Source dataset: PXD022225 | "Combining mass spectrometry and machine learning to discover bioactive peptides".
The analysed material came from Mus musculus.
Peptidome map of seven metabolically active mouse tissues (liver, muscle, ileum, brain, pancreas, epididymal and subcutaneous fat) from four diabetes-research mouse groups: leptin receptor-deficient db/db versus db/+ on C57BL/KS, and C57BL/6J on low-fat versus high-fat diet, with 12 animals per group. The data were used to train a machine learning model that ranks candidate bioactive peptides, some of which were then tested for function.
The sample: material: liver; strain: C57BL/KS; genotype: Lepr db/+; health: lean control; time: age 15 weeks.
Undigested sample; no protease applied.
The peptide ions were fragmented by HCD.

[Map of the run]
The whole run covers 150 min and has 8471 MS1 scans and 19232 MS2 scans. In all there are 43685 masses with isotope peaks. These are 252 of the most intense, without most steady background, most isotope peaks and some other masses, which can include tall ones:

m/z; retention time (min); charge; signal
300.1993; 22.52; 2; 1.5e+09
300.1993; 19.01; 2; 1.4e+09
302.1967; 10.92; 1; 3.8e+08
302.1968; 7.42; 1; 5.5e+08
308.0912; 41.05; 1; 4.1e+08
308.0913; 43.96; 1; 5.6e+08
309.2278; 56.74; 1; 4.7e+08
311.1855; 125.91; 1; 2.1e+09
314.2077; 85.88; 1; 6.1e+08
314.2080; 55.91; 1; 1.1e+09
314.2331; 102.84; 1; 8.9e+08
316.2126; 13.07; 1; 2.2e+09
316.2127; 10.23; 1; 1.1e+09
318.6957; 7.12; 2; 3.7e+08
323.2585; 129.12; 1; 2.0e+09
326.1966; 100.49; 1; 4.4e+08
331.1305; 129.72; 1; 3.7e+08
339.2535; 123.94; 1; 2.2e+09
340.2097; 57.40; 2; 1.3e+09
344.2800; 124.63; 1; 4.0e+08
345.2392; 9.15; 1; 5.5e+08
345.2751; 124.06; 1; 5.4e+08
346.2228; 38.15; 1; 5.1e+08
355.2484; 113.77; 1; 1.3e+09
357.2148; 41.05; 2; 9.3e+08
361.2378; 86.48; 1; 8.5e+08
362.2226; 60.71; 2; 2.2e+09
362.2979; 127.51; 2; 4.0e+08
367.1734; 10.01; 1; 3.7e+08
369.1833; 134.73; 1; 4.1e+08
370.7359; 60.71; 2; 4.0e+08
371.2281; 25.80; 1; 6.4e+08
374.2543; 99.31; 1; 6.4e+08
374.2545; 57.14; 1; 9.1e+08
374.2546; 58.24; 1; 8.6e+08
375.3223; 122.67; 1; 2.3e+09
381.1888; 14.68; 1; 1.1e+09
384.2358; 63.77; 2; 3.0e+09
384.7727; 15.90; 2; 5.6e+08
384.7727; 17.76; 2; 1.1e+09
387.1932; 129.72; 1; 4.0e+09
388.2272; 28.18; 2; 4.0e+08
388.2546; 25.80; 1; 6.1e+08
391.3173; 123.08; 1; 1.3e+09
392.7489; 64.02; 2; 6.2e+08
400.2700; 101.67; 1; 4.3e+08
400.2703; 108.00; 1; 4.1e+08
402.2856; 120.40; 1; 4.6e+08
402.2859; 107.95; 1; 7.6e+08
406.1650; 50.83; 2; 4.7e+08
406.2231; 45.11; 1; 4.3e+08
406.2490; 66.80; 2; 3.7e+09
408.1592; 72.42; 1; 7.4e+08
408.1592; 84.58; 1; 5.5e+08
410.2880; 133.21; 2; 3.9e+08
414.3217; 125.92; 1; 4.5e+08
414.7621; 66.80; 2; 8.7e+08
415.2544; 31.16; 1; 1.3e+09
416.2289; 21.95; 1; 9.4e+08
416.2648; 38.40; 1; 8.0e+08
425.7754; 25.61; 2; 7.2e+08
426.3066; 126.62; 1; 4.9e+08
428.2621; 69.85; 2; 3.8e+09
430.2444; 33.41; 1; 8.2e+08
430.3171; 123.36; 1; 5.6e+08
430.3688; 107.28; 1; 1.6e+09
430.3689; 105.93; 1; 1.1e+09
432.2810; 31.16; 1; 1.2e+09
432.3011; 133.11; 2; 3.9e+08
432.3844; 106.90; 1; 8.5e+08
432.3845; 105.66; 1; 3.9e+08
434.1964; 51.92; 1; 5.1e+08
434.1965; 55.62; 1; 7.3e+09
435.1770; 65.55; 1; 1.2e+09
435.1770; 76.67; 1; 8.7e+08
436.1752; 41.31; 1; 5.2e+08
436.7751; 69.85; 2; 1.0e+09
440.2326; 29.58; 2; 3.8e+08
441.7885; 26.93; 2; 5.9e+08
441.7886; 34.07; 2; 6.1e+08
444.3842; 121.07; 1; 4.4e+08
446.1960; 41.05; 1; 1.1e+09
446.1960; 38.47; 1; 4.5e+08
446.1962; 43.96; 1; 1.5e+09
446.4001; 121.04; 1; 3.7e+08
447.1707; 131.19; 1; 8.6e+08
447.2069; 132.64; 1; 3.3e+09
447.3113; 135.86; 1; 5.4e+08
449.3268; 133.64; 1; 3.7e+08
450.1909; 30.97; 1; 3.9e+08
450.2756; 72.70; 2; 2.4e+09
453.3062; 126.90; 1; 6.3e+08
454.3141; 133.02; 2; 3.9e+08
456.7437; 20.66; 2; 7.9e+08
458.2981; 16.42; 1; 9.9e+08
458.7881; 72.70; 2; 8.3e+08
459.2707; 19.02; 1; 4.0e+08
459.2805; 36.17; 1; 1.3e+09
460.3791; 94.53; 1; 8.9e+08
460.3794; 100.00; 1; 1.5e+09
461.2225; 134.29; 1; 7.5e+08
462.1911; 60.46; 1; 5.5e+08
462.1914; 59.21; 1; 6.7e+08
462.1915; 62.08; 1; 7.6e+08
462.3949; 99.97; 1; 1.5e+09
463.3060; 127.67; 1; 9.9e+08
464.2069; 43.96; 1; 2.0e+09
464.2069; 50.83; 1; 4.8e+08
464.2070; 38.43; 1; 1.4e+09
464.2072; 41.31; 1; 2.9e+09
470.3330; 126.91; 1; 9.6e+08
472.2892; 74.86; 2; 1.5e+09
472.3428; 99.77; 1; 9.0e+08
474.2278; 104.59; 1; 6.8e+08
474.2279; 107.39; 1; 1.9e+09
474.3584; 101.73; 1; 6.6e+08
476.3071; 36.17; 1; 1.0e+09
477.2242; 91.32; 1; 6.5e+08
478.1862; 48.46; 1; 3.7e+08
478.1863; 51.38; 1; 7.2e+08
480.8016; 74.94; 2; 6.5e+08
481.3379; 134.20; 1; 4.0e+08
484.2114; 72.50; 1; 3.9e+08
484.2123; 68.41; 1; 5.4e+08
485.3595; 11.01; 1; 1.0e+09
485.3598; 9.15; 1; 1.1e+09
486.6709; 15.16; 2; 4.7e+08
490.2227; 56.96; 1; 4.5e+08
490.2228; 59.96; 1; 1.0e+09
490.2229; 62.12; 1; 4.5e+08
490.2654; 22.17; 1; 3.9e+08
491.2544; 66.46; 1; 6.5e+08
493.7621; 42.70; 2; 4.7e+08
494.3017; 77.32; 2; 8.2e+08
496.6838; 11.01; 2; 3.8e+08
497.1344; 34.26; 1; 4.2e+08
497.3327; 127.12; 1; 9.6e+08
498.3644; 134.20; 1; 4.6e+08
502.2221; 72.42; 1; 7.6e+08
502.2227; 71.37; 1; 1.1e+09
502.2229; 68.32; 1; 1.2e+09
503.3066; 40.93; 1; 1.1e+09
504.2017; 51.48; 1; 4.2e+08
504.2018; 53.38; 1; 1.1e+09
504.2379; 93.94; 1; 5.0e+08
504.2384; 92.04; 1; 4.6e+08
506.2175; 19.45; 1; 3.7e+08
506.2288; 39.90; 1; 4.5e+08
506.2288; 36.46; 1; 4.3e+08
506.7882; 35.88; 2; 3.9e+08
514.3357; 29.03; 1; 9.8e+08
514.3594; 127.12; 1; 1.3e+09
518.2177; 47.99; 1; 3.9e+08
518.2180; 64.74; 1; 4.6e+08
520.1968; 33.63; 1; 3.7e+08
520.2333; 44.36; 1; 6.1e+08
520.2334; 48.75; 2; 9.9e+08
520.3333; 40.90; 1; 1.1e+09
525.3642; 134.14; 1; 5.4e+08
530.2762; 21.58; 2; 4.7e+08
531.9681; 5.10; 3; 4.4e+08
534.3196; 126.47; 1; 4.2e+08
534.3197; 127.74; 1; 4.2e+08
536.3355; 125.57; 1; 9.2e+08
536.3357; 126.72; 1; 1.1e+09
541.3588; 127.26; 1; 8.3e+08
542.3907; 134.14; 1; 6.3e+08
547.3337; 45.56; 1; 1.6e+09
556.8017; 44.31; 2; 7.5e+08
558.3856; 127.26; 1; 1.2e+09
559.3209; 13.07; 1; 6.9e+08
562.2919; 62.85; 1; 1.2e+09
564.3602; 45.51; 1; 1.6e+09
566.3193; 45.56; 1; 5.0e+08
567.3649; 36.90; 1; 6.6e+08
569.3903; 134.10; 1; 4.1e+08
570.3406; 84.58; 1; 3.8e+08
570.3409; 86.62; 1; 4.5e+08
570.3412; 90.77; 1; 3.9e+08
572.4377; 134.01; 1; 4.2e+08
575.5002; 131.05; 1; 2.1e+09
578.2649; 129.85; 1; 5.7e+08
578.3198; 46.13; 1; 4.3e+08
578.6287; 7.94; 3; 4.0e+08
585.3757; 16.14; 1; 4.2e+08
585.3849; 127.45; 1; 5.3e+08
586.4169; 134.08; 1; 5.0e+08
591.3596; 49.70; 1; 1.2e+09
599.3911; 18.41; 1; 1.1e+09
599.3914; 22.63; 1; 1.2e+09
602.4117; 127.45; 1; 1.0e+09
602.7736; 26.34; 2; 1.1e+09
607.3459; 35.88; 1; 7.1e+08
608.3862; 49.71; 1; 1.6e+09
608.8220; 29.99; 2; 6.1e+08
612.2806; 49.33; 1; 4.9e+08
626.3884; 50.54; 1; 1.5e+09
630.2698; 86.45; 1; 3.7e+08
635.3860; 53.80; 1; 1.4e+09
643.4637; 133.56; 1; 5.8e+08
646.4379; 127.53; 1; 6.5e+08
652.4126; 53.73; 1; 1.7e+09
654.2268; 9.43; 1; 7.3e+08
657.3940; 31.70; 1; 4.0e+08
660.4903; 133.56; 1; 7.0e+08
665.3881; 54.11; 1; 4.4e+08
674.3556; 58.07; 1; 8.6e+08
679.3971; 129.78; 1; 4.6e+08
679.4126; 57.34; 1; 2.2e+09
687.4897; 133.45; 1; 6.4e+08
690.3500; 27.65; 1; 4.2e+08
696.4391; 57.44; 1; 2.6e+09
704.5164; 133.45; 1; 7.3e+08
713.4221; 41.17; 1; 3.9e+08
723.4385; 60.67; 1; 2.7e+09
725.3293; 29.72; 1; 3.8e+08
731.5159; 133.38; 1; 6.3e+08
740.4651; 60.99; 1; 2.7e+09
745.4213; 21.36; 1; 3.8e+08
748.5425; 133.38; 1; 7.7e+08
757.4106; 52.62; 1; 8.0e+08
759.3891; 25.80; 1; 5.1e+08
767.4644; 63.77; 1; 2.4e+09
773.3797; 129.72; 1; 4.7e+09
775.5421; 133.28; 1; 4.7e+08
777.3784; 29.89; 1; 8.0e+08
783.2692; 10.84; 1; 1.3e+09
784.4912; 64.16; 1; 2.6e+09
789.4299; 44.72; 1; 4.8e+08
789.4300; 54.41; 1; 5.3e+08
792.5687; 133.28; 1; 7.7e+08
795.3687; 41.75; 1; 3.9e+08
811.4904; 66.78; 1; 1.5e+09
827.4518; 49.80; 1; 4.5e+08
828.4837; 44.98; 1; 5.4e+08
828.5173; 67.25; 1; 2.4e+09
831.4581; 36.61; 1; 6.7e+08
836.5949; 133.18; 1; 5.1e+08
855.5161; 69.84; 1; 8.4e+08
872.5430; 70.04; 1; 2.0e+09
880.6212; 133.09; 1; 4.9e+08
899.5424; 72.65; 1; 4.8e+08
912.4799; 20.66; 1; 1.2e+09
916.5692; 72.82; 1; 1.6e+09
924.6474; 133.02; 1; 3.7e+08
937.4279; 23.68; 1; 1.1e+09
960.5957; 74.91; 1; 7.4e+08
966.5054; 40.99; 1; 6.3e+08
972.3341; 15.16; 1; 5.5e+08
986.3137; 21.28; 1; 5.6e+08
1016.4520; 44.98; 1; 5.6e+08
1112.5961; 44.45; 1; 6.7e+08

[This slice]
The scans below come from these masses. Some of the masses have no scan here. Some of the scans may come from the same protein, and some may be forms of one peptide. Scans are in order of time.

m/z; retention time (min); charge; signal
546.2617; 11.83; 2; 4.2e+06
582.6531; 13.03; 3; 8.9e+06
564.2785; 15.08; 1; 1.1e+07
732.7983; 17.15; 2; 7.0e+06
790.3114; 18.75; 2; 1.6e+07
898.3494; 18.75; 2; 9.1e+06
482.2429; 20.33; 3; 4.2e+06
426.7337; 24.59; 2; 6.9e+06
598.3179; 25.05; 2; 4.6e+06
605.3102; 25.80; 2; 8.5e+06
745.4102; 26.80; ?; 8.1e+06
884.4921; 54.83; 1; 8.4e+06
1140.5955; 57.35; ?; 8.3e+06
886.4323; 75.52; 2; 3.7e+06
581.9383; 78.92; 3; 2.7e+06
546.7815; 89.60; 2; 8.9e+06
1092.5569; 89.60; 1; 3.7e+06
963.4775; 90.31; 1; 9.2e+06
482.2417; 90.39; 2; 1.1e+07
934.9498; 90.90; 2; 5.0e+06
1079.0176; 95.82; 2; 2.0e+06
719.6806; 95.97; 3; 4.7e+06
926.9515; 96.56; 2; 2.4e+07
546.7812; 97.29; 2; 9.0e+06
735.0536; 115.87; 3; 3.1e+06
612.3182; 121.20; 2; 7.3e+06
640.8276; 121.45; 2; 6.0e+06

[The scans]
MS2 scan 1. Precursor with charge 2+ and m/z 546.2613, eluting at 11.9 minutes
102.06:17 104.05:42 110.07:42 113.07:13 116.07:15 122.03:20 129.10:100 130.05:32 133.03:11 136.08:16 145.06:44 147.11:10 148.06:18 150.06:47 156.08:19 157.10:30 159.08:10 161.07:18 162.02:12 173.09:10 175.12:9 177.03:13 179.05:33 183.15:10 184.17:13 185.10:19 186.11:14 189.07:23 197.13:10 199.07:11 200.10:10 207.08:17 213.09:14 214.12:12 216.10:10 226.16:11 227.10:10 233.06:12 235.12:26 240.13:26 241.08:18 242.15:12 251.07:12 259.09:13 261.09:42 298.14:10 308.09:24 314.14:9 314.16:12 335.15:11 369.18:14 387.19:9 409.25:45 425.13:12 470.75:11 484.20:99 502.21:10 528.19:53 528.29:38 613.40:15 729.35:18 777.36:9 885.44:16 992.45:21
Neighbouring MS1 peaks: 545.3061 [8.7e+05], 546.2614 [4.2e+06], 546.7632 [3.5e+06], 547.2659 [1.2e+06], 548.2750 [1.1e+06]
Assignments: 104.05: imm M, 129.10: a2, 157.10: b2, 189.07: y2-H2O, 207.08: y2, 214.12: b3, 729.35: b8, 777.36: y8, 885.44: b10, 992.45: y11
Call: VGGTNDKGVGMG, probability 0.99

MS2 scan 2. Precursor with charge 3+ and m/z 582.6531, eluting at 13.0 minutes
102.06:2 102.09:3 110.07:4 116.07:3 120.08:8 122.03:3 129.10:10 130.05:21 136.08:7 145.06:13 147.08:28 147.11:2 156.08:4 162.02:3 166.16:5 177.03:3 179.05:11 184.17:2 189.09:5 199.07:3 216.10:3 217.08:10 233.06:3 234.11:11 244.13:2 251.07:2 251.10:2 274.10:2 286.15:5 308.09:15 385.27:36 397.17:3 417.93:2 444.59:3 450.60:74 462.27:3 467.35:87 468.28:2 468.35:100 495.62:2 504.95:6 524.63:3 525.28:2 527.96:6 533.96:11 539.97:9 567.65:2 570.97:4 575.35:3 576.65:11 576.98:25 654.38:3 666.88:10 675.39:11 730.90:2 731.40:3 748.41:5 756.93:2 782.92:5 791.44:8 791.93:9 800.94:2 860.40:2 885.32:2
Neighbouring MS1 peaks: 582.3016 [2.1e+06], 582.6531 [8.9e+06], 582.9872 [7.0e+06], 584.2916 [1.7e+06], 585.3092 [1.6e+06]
Assignments: 102.06: a1, 130.05: b1, 136.08: imm Y, 147.08: y1, 216.10: y2-H2O, 217.08: y2-NH3, 234.11: y2, 286.15: b2, 397.17: y3, 576.65: prec-H2O+++, 576.98: prec-NH3+++, 666.88: b11-NH3++, 675.39: b11++, 730.90: y12++, 731.40: y12++ isotope, 748.41: b12-NH3++, 756.93: b12++, 791.44: b13-H2O++, 791.93: b13-NH3++
Call: (+42.01)-SRPVRNRKVVDYSQ, probability 0.85

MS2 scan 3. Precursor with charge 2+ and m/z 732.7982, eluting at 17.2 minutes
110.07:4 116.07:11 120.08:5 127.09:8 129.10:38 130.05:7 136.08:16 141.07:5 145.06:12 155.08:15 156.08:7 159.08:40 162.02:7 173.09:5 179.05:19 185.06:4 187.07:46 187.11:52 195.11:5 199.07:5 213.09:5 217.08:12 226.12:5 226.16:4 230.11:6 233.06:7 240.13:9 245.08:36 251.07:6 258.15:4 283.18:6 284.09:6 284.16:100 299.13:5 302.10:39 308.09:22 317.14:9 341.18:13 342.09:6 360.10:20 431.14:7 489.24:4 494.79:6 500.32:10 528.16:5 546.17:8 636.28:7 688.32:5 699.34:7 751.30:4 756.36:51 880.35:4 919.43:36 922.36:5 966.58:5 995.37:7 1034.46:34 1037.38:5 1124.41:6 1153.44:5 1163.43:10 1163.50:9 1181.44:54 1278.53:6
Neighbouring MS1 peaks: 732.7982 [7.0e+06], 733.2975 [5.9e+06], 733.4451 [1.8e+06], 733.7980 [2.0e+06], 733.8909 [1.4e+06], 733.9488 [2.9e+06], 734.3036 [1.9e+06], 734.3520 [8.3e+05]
Assignments: 127.09: internal GP-CO, 136.08: imm Y, 145.06: internal SG, 155.08: internal GP, 159.08: a2, 187.07: b2, 187.11: y2, 195.11: internal PP, 217.08: internal DE-CO, 245.08: internal DE, 284.09: b3-H2O, 284.16: y3, 302.10: b3, 341.18: y4, 342.09: internal DED-H2O, 360.10: internal DED, 431.14: b4, 528.16: b5-H2O, 546.17: b5, 699.34: y7, 756.36: y8, 919.43: y9, 922.36: b8, 1034.46: y10, 1037.38: b9, 1124.41: b10, 1153.44: a11, 1163.43: b11-H2O, 1163.50: y11, 1181.44: b11, 1278.53: y12
Call: DADEDYGRDSGPPA, probability 0.99

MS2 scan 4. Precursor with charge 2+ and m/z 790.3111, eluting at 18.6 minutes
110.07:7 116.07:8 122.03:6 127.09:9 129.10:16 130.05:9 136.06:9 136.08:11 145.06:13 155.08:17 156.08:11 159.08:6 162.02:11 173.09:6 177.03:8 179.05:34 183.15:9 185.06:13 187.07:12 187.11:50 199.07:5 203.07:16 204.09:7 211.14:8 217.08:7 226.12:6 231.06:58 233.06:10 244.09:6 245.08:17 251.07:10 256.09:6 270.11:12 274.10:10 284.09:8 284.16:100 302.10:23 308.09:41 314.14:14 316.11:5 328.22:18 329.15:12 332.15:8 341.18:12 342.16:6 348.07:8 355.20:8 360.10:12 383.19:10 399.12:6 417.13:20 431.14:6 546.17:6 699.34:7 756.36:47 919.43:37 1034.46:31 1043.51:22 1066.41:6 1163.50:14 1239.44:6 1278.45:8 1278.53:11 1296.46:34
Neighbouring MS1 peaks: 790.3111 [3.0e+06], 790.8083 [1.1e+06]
Against scan 3, this peptide measures about 115.03 Da heavier. The peaks in common include scan 3's y3, y4, y7, y8, y9, y10, y11 and y12. Shifted by that mass: that scan's b2 to 302.10 (b3 here), b3 to 417.13 (b4 here), b4 to 546.17 (b5 here), b10 to 1239.44 (b11 here), b11 to 1296.46 (b12 here).
Assignments: 127.09: internal GP-CO, 136.08: imm Y, 145.06: internal SG, 155.08: internal GP, 159.08: internal DA-CO, 187.07: internal DA, 187.11: y2, 203.07: a2, 217.08: internal DE-CO, 231.06: b2, 245.08: internal DE, 274.10: a3, 284.09: b3-H2O, 284.16: y3, 302.10: b3, 316.11: internal ADE, 341.18: y4, 360.10: internal DED, 399.12: b4-H2O, 417.13: b4, 431.14: internal DADE, 546.17: b5, 699.34: y7, 756.36: y8, 919.43: y9, 1034.46: y10, 1163.50: y11, 1239.44: b11, 1278.45: b12-H2O, 1278.53: y12, 1296.46: b12
Call: DDADEDYGRDSGPPA, probability 0.99

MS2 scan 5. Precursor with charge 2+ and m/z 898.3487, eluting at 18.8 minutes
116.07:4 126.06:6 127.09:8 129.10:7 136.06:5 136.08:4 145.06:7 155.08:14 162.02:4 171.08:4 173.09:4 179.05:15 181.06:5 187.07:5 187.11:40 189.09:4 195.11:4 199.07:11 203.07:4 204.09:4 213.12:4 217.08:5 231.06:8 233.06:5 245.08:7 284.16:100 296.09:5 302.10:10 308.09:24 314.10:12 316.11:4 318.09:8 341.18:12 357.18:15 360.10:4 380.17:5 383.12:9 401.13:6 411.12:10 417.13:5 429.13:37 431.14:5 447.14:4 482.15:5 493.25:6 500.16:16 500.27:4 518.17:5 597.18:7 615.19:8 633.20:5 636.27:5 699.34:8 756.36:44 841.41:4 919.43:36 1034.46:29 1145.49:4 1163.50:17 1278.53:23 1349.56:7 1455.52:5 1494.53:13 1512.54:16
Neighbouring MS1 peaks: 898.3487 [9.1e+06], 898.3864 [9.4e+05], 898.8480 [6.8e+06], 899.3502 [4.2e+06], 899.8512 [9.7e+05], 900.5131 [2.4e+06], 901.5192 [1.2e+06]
Compared with scan 4, the neutral mass is about 216.08 Da heavier. Recurring here: scan 4's y3, y4, y7, y8, y9, y10, y11 and y12. Shifted by that mass: scan 4's b2 to 447.14 (b4 here), b3 to 518.17 (b5 here), b4 to 633.20 (b6 here), b11 to 1455.52 (b13 here), b12 to 1512.54 (b14 here).
Assignments: 127.09: internal GP-CO, 136.08: imm Y, 145.06: internal SG, 155.08: internal GP, 187.07: internal DA, 187.11: y2, 189.09: a2, 195.11: internal PP, 199.07: b2-H2O, 203.07: internal SD, 217.08: b2, 231.06: internal DD, 245.08: internal DE, 284.16: y3, 302.10: internal DDA, 314.10: b3-H2O, 316.11: internal ADE, 318.09: internal SDD, 341.18: y4, 360.10: internal DED, 417.13: internal DDAD, 429.13: b4-H2O, 431.14: internal DADE, 447.14: b4, 500.16: b5-H2O, 518.17: b5, 615.19: b6-H2O, 633.20: b6, 699.34: y7, 756.36: y8, 919.43: y9, 1034.46: y10, 1145.49: y11-H2O, 1163.50: y11, 1278.53: y12, 1349.56: y13, 1455.52: b13, 1494.53: b14-H2O, 1512.54: b14
Call: ESDDADEDYGRDSGPPA, probability 0.99

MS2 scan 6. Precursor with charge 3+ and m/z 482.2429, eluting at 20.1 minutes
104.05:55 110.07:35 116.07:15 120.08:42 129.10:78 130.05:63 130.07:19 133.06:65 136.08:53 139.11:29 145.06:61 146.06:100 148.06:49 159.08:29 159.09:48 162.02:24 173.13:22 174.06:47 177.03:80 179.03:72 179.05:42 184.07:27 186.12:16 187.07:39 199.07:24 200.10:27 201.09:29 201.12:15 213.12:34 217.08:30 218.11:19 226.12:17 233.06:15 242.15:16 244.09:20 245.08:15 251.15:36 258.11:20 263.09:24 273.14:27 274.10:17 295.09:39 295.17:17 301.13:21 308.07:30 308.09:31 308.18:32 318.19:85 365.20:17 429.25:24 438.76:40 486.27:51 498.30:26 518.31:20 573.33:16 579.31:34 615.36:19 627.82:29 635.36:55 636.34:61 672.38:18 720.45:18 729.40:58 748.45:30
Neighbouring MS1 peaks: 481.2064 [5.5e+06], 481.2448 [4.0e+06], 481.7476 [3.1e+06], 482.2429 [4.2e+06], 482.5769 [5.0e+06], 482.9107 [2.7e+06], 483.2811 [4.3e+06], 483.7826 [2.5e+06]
Assignments: 104.05: imm M, 146.06: a1, 159.09: imm W, 174.06: b1, 308.18: y6++, 365.20: y8++, 429.25: y9++, 486.27: y10++, 518.31: y5, 579.31: y11++, 615.36: y6, 627.82: y12-NH3++, 636.34: y12++, 672.38: y7, 729.40: y8
Call: (+42.01)-MNWNKGGPGTKRG, probability 0.99

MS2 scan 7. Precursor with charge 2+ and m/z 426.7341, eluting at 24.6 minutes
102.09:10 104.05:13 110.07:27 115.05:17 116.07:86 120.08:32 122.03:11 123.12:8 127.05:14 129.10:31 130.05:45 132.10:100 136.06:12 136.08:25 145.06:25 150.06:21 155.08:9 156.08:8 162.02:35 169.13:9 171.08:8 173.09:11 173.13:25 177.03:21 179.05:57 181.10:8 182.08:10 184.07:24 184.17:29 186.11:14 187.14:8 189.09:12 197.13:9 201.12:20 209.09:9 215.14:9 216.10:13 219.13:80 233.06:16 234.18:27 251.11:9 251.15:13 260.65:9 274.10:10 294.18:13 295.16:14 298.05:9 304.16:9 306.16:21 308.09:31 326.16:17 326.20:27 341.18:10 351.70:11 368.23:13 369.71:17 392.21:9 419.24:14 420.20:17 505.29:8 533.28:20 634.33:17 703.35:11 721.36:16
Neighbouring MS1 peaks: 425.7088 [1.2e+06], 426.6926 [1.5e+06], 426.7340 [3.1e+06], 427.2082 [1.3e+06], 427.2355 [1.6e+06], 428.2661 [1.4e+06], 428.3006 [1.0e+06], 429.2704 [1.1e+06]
Assignments: 110.07: imm H, 115.05: b2, 132.10: y1, 201.12: y2-H2O, 219.13: y2, 306.16: internal PAH, 369.71: y7++, 392.21: a5, 419.24: internal PAHI, 420.20: b5, 505.29: a6, 533.28: b6, 634.33: b7, 703.35: b8-H2O, 721.36: b8
Call: GGPAHITSL, probability 0.90

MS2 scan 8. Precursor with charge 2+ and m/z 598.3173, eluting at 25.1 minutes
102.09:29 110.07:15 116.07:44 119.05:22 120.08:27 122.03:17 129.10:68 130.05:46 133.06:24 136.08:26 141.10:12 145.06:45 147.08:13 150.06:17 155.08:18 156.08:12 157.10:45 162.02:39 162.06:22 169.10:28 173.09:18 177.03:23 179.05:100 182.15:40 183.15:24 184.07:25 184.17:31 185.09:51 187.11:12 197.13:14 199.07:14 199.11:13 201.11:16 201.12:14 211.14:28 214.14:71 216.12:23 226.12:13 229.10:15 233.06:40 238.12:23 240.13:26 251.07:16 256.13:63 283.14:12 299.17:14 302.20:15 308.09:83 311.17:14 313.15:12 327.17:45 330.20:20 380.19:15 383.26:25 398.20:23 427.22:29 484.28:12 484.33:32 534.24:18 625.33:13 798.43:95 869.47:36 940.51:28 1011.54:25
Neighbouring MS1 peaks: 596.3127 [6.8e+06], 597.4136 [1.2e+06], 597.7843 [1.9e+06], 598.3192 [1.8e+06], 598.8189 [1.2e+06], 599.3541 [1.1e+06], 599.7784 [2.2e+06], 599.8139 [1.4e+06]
Assignments: 150.06: y1, 157.10: a2, 185.09: b2, 238.12: b3-H2O, 240.13: internal PAA, 256.13: b3, 283.14: internal QPG, 299.17: a4, 311.17: internal PAAA, 327.17: b4, 380.19: b5-H2O, 398.20: b5, 798.43: y7, 869.47: y8, 940.51: y9, 1011.54: y10
Call: SPAAAPRQPGLM, probability 0.90

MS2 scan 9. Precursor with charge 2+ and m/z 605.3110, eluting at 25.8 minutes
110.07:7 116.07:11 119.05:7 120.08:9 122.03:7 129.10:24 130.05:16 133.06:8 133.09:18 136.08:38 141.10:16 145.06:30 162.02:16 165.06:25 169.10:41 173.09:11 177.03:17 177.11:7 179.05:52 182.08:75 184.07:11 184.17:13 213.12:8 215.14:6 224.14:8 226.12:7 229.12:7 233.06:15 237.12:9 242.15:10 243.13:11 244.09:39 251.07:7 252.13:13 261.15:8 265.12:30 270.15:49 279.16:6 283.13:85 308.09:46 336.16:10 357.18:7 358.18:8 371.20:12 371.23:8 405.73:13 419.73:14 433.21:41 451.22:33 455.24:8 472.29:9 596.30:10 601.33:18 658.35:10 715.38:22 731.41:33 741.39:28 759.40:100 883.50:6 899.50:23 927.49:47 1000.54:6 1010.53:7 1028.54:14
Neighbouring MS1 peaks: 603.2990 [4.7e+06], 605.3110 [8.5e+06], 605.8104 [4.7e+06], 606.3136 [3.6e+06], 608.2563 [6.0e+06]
Assignments: 136.08: imm Y, 141.10: internal PA-CO, 169.10: internal PA, 173.09: internal AT, 182.08: y1, 215.14: internal TL, 243.13: internal LE, 252.13: internal TPA-H2O, 265.12: y2-H2O, 270.15: internal TPA, 283.13: y2, 336.16: y3-H2O, 371.20: b7-H2O++, 419.73: b8-H2O++, 433.21: y4-H2O, 451.22: y4, 455.24: b9-H2O++, 472.29: b4, 596.30: prec-H2O++, 601.33: b5, 658.35: b6, 731.41: a7, 741.39: b7-H2O, 759.40: b7, 899.50: a9, 927.49: b9, 1000.54: a10, 1010.53: b10-H2O, 1028.54: b10
Call: RTTLEGTPATY, probability 0.99

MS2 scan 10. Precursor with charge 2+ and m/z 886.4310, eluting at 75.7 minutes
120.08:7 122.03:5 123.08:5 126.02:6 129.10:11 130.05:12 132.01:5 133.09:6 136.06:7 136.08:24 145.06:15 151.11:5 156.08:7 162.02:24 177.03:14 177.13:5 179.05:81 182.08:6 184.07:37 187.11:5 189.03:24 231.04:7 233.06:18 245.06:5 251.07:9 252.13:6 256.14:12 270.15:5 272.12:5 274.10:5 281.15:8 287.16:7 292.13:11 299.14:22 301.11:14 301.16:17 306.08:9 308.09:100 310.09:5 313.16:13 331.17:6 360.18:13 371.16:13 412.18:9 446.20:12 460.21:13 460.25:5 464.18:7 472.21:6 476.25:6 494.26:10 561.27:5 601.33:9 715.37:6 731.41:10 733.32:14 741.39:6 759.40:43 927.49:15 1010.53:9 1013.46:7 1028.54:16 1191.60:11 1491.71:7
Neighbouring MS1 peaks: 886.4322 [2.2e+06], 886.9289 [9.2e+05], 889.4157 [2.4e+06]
Against scan 9, this peptide measures about 562.24 Da heavier. Shared peaks include that scan's b5, b7, b9, b10 and y1. Shifted by that mass: that scan's y4 to 1013.46 (y9 here).
Assignments: 136.08: imm Y, 182.08: y1, 281.15: y2, 601.33: b5, 731.41: a7, 741.39: b7-H2O, 759.40: b7, 927.49: b9, 1010.53: b10-H2O, 1013.46: y9, 1028.54: b10, 1191.60: b11, 1491.71: b14
Call: RTTLEGTPATYQGDVY, probability 0.90

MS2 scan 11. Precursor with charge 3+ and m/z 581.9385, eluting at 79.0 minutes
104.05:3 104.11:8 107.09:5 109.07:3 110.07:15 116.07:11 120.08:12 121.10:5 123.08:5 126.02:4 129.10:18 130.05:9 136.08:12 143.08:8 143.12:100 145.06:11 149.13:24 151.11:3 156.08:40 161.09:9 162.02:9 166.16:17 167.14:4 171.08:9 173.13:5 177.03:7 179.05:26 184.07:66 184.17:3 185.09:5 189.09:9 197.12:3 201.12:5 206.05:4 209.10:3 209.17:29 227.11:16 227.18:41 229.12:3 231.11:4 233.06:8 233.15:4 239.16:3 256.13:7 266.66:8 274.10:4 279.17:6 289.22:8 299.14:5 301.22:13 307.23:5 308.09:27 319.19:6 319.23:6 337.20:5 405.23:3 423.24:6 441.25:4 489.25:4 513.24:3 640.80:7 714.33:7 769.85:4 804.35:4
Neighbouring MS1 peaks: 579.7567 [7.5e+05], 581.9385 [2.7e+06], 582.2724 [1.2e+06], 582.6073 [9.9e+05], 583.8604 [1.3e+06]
Assignments: 110.07: imm H, 120.08: imm F, 136.08: imm Y, 156.08: y1, 161.09: a2, 171.08: b2-H2O, 189.09: b2, 209.10: y2-H2O, 227.11: y2, 299.14: b3-H2O, 489.25: y4, 640.80: y12++, 714.33: y13++, 769.85: y14-NH3++, 804.35: y7
Call: STQFGGYAKEADYVAH, probability 0.90

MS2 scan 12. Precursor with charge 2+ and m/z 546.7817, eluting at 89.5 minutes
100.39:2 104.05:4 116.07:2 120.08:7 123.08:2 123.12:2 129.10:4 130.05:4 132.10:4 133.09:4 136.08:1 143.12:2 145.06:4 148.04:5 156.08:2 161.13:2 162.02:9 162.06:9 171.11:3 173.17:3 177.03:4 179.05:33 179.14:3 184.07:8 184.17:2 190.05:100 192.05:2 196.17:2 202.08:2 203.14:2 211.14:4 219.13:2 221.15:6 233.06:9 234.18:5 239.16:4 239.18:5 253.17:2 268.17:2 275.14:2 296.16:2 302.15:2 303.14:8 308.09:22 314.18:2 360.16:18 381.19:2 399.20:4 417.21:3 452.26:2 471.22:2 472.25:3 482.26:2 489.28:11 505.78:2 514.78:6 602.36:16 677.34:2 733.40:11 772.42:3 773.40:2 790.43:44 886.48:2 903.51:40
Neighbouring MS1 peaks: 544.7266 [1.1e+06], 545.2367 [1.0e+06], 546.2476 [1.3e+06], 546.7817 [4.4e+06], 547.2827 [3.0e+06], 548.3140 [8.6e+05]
Assignments: 104.05: imm M, 132.10: y1, 143.12: internal LG-CO, 162.06: a1, 171.11: internal LG, 184.07: internal NS-H2O, 190.05: b1, 202.08: internal NS, 219.13: y2, 275.14: a2, 296.16: b3-CH4SO, 302.15: internal LGM, 303.14: b2, 360.16: b3, 452.26: y8++, 472.25: y4-NH3, 489.28: y4, 514.78: prec-CH4SO++, 602.36: y5, 733.40: y6, 772.42: y7-H2O, 773.40: y7-NH3, 790.43: y7, 886.48: y8-NH3, 903.51: y8
Call: (+42.01)-M(+15.99)LGMIRNSL, probability 0.99

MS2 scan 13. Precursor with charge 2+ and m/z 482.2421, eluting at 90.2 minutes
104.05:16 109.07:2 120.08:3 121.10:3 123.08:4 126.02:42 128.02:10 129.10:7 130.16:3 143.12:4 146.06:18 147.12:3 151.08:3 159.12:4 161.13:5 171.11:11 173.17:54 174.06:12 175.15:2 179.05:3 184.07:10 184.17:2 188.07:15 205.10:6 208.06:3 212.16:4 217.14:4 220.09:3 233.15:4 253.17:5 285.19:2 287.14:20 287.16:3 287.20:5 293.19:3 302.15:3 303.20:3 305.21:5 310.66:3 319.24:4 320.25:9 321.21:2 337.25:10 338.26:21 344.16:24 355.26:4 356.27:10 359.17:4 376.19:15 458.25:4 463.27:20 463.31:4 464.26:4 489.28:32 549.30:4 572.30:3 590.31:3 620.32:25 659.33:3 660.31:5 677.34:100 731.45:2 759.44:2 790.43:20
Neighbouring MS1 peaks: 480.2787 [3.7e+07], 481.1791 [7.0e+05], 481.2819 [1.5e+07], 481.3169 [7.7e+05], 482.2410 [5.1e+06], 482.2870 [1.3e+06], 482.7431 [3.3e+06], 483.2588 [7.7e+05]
Assignments: 104.05: imm M, 143.12: internal LG-CO, 146.06: a1, 171.11: internal LG, 174.06: b1, 220.09: y2, 287.14: b2, 302.15: y5-NH3++, 310.66: y5++, 344.16: b3, 359.17: y3-NH3, 376.19: y3, 458.25: internal GMIR, 489.28: y4, 620.32: y5, 659.33: y6-H2O, 660.31: y6-NH3, 677.34: y6, 790.43: y7
Call: (+42.01)-MLGMIRNS, probability 0.99

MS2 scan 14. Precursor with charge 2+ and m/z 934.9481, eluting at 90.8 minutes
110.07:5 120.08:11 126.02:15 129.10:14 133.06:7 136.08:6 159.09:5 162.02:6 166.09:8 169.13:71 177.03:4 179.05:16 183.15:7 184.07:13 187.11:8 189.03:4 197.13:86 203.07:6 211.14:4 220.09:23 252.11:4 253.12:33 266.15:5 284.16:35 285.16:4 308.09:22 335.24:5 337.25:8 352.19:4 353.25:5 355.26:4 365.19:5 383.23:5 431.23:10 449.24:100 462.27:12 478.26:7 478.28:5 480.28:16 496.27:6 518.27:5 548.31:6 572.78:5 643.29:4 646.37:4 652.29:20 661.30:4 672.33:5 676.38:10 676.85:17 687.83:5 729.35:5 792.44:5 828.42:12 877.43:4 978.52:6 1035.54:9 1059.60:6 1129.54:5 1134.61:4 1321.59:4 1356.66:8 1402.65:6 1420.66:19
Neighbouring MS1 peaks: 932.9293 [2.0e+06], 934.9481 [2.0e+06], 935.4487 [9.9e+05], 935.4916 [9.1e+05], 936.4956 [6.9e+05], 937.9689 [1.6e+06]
Assignments: 120.08: imm F, 129.10: a2, 166.09: y1, 253.12: y2, 266.15: internal PVS-H2O, 284.16: internal PVS, 352.19: y3, 383.23: internal VPVS, 431.23: y4-H2O, 449.24: y4, 548.31: y5, 652.29: b14-H2O++, 661.30: b14++, 672.33: b7, 729.35: b8, 828.42: b9, 1321.59: b14, 1356.66: b15-CH4SO, 1402.65: b15-H2O, 1420.66: b15
Call: VGGTNDKGVGM(+15.99)GMTVPVSF, probability 0.45; alternatively VGGTNDKGVGMGM(+15.99)TVPVSF, probability 0.45

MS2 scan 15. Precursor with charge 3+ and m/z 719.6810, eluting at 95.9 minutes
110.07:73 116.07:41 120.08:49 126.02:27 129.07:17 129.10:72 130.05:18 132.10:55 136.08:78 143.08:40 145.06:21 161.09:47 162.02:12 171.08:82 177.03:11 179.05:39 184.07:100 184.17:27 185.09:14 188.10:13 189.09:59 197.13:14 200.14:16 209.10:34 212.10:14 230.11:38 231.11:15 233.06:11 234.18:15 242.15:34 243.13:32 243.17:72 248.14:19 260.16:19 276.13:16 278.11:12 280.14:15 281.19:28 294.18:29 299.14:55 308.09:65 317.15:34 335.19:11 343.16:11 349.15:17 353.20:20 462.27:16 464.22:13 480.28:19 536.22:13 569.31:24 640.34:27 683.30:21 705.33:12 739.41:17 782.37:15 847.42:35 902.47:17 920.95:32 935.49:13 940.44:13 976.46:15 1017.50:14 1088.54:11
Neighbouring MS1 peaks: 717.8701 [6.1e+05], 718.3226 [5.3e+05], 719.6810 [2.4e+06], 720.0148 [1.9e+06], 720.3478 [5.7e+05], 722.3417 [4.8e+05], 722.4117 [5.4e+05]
Compared with scan 11, the neutral mass is about 413.23 Da heavier. Recurring here: scan 11's b2. Shifted by that mass, divided by the ion's charge: that scan's y1 to 569.31 (y5 here), y2 to 640.34 (y6 here), y4 to 902.47 (y8 here), y12++ to 847.42 (y16++ here), y13++ to 920.95 (y17++ here).
Assignments: 110.07: imm H, 120.08: imm F, 132.10: y1, 136.08: imm Y, 161.09: a2, 171.08: b2-H2O, 189.09: b2, 200.14: internal AK, 209.10: internal AH, 212.10: internal TQ-H2O, 230.11: internal TQ, 242.15: y2-H2O, 243.13: y2-NH3, 248.14: internal QF-CO, 260.16: y2, 276.13: internal QF, 278.11: internal GGY, 280.14: internal AHA, 299.14: b3-H2O, 317.15: b3, 349.15: internal GGYA, 464.22: b4, 569.31: y5, 640.34: y6, 739.41: y7, 847.42: y16++, 902.47: y8, 920.95: y17++, 976.46: y18-NH3++, 1017.50: y9, 1088.54: y10
Call: STQFGGYAKEADYVAHATQL, probability 0.99

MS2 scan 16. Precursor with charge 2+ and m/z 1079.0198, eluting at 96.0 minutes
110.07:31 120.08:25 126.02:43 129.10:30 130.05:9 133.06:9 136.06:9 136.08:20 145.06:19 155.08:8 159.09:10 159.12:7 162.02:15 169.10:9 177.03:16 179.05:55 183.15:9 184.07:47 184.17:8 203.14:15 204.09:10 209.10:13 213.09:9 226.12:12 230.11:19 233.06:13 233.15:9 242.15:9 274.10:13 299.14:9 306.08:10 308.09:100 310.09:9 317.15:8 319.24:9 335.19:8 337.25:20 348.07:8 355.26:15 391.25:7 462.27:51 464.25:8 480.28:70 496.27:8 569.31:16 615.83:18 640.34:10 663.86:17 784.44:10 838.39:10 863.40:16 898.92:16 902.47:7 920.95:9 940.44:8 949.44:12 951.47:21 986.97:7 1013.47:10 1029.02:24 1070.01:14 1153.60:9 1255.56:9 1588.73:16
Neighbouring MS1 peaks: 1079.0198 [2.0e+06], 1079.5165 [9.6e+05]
Same neutral mass as scan 15, in a different charge state and at about the same time. Shared peaks include that scan's b3, y5, y6, y8 and y17++.
Assignments: 110.07: imm H, 120.08: imm F, 136.08: imm Y, 242.15: y2-H2O, 299.14: b3-H2O, 317.15: b3, 569.31: y5, 640.34: y6, 863.40: b16++, 898.92: b17++, 902.47: y8, 920.95: y17++, 949.44: b18++, 1013.47: b19++, 1070.01: prec-H2O++, 1255.56: b12, 1588.73: b15
Call: STQFGGYAKEADYVAHATQL, probability 0.90

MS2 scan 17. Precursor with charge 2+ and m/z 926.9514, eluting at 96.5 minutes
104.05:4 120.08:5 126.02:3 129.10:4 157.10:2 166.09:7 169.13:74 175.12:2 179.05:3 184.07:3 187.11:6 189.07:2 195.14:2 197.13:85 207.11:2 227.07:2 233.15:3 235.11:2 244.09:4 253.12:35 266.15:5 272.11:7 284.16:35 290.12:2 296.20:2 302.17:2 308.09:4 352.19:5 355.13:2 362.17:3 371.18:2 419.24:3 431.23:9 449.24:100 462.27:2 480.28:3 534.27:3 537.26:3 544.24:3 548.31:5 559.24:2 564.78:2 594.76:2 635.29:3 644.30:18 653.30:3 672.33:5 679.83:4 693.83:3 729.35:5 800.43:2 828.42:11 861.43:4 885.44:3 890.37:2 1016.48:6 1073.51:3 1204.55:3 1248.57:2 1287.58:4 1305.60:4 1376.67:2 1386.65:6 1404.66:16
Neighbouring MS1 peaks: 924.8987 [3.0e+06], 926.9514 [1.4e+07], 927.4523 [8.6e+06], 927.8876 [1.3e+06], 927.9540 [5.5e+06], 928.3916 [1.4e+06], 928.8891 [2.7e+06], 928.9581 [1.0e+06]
Compared with scan 1, this peptide measures about 761.38 Da heavier. Shared peaks include scan 1's b2, b8 and b10.
Assignments: 104.05: imm M, 120.08: imm F, 129.10: a2, 157.10: b2, 166.09: y1, 169.13: internal VP-CO, 187.11: internal VS, 189.07: internal GM, 197.13: internal VP, 235.11: y2-H2O, 253.12: y2, 266.15: internal PVS-H2O, 272.11: internal GMT-H2O, 284.16: internal PVS, 290.12: internal GMT, 296.20: internal VPV, 352.19: y3, 431.23: y4-H2O, 449.24: y4, 537.26: b12++, 544.24: b6, 548.31: y5, 644.30: b14-H2O++, 653.30: b14++, 672.33: b7, 693.83: b15-H2O++, 729.35: b8, 800.43: a9, 828.42: b9, 885.44: b10, 1016.48: b11, 1073.51: b12, 1204.55: b13, 1287.58: b14-H2O, 1305.60: b14, 1376.67: a15, 1386.65: b15-H2O, 1404.66: b15
Call: VGGTNDKGVGMGMTVPVSF, probability 0.99

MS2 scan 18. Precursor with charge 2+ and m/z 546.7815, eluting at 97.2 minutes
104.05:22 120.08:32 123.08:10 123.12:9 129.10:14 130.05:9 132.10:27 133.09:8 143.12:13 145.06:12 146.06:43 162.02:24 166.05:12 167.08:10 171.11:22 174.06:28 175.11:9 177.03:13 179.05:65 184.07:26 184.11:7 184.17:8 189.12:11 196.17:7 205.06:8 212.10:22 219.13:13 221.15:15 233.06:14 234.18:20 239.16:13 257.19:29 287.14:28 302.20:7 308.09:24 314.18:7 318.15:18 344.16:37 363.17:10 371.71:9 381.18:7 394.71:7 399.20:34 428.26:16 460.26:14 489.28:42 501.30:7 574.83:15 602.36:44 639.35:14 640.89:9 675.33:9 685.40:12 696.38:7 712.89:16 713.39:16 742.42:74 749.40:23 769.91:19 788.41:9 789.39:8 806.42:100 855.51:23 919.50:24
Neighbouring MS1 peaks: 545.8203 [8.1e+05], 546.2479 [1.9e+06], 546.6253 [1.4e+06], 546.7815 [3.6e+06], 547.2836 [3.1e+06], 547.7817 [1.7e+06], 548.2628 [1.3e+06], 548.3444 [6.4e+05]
Same precursor as scan 12, but 8 min later. A modification may sit on another residue here, which would move the fragments between the two sites. Recurring here: scan 12's y1, y2, y4 and y5.
Assignments: 104.05: imm M, 132.10: y1, 146.06: a1, 174.06: b1, 219.13: y2, 287.14: b2, 318.15: internal LGM(+15.99), 344.16: b3, 394.71: y7-H2O++, 428.26: y8-CH4SO++, 460.26: y8++, 489.28: y4, 602.36: y5, 685.40: y6-CH4SO, 742.42: y7-CH4SO, 749.40: y6, 788.41: y7-H2O, 789.39: y7-NH3, 806.42: y7, 855.51: y8-CH4SO, 919.50: y8
Call: (+42.01)-MLGM(+15.99)IRNSL, probability 0.99

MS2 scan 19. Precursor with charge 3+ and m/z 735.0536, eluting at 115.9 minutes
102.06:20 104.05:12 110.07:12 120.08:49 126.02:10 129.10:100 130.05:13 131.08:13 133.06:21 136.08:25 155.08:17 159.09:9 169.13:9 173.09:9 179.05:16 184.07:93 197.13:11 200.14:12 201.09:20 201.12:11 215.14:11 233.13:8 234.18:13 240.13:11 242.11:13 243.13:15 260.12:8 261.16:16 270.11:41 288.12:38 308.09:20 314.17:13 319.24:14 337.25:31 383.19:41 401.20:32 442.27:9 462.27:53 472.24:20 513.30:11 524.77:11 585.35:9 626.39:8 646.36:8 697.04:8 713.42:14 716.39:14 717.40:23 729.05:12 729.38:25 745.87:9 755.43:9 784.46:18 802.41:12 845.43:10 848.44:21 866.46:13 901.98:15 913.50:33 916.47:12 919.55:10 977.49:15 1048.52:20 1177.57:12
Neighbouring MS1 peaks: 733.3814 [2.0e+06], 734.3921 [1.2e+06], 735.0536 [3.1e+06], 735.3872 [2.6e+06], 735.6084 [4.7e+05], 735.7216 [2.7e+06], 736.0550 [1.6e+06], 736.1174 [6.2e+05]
Assignments: 102.06: a1, 104.05: imm M, 130.05: b1, 131.08: y2++, 133.06: y1, 173.09: internal AE-CO, 197.13: internal TL-H2O, 200.14: internal AK, 201.09: internal AE, 215.14: internal TL, 243.13: internal EI, 260.12: a3, 261.16: y2, 270.11: b3-H2O, 288.12: b3, 314.17: internal IAE, 383.19: b4-H2O, 401.20: b4, 442.27: internal KIAE, 472.24: b5, 524.77: y9++, 646.36: y5, 713.42: b7, 717.40: y6, 729.05: prec-H2O+++, 729.38: prec-NH3+++, 745.87: y13++, 784.46: b8, 802.41: y14++, 848.44: y7, 866.46: y15++, 901.98: y16++, 913.50: b9, 977.49: y8, 1048.52: y9, 1177.57: y10
Call: (+42.01)-SGTLAKIAEIEAEMARTQKN, probability 0.99

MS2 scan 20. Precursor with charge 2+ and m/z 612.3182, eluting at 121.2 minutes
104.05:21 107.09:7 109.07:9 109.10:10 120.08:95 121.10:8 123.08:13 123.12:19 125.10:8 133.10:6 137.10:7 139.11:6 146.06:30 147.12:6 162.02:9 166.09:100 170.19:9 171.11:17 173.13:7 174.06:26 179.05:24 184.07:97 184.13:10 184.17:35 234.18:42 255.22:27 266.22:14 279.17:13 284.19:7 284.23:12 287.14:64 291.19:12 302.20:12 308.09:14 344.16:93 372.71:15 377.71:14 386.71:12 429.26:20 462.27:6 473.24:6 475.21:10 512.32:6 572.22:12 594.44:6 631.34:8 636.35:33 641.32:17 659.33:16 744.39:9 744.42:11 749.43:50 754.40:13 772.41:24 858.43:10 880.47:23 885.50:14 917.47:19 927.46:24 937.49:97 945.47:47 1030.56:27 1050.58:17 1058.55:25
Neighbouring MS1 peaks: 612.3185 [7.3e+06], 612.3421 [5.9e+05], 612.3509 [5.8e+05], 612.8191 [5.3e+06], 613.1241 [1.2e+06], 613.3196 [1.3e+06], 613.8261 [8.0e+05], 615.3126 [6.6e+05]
Compared with scan 13, the neutral mass is about 260.15 Da heavier. The peaks in common include scan 13's b1, b2 and b3. Moved by the same mass: that scan's y3 to 636.35 (y5 here), y4 to 749.43 (y6 here), y5 to 880.47 (y7 here), y6 to 937.49 (y8 here), y7 to 1050.58 (y9 here).
Assignments: 104.05: imm M, 120.08: imm F, 146.06: a1, 166.09: y1, 171.11: internal LG, 174.06: b1, 279.17: y2, 287.14: b2, 344.16: b3, 473.24: b8++, 475.21: b4, 636.35: y5, 744.39: b6, 749.43: y6, 858.43: b7, 880.47: y7, 917.47: a8, 927.46: b8-H2O, 937.49: y8, 945.47: b8, 1030.56: a9, 1050.58: y9, 1058.55: b9
Call: (+42.01)-MLGMIRNSLF, probability 0.99

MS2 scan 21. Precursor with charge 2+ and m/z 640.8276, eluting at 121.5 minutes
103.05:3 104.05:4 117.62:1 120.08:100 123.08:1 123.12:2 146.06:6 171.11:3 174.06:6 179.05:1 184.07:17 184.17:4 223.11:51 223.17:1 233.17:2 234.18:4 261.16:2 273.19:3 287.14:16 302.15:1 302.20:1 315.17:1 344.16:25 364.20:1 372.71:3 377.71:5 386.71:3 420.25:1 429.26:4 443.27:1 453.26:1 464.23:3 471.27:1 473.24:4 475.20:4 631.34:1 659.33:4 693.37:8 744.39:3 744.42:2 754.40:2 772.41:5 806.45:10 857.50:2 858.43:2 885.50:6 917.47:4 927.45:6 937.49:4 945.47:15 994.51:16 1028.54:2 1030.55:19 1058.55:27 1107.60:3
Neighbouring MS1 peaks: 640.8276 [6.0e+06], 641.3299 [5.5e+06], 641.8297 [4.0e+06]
Relative to scan 20, the neutral mass is about 57.02 Da heavier. Recurring here: scan 20's b2, b3, b4, b6, b7, b8, b8++ and b9. Moved by the same mass: scan 20's y1 to 223.11 (y2 here), y5 to 693.37 (y6 here), y6 to 806.45 (y7 here), y7 to 937.49 (y8 here), y8 to 994.51 (y9 here).
Assignments: 104.05: imm M, 120.08: imm F, 146.06: a1, 171.11: internal LG, 174.06: b1, 223.11: y2, 233.17: internal LF-CO, 261.16: internal LF, 287.14: b2, 302.15: internal LGM, 315.17: internal NSL, 344.16: b3, 464.23: b8-H2O++, 471.27: internal IRNS, 473.24: b8++, 475.20: b4, 693.37: y6, 744.39: b6, 806.45: y7, 858.43: b7, 917.47: a8, 927.45: b8-H2O, 937.49: y8, 945.47: b8, 994.51: y9, 1030.55: a9, 1058.55: b9, 1107.60: y10
Call: (+42.01)-MLGMIRNSLFG, probability 0.99

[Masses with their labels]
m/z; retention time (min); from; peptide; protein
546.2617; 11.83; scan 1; VGGTNDKGVGMG; Hebp1
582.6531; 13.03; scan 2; (+42.01)-SRPVRNRKVVDYSQ; Nucks1
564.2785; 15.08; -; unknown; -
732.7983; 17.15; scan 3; DADEDYGRDSGPPA; Nucks1
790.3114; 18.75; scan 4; DDADEDYGRDSGPPA; Nucks1
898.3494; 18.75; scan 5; ESDDADEDYGRDSGPPA; Nucks1
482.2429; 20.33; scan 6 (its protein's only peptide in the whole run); (+42.01)-MNWNKGGPGTKRG; Ddx42 (rests on one peptide)
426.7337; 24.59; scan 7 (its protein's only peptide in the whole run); GGPAHITSL; Jak3 (rests on one peptide)
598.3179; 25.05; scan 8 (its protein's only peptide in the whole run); SPAAAPRQPGLM; Chchd2 (rests on one peptide)
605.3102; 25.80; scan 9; RTTLEGTPATY; Hebp1
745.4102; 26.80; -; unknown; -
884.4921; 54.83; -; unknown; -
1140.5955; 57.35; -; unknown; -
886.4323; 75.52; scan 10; RTTLEGTPATYQGDVY; Hebp1
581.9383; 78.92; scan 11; STQFGGYAKEADYVAH; Hebp1
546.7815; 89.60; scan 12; (+42.01)-M(+15.99)LGMIRNSL; Hebp1
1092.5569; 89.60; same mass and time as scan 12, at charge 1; (+42.01)-M(+15.99)LGMIRNSL; Hebp1
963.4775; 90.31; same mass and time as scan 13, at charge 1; (+42.01)-MLGMIRNS; Hebp1
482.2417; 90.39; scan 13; (+42.01)-MLGMIRNS; Hebp1
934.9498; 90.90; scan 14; VGGTNDKGVGM(+15.99)GMTVPVSF (site uncertain); Hebp1
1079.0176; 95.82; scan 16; STQFGGYAKEADYVAHATQL; Hebp1
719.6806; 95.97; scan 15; STQFGGYAKEADYVAHATQL; Hebp1
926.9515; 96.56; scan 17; VGGTNDKGVGMGMTVPVSF; Hebp1
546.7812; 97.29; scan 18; (+42.01)-MLGM(+15.99)IRNSL; Hebp1
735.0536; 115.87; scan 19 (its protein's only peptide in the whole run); (+42.01)-SGTLAKIAEIEAEMARTQKN; Drg1 (rests on one peptide)
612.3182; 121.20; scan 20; (+42.01)-MLGMIRNSLF; Hebp1
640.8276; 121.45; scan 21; (+42.01)-MLGMIRNSLFG; Hebp1

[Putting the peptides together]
- Scans 1, 9, 10, 11, 12, 13, 14, 15, 16, 17, 18, 20 and 21: 10 peptides of Heme-binding protein 1 (Hebp1, Q9R257). These scans cover residues 1-11, 66-84 and 132-167 of its 190 residues.
- Scans 2, 3, 4 and 5: 4 peptides of Nuclear ubiquitous casein and cyclin-dependent kinase substrate 1 (Nucks1, Q80XU3). These scans cover residues 2-15 and 18-34 of its 234 residues.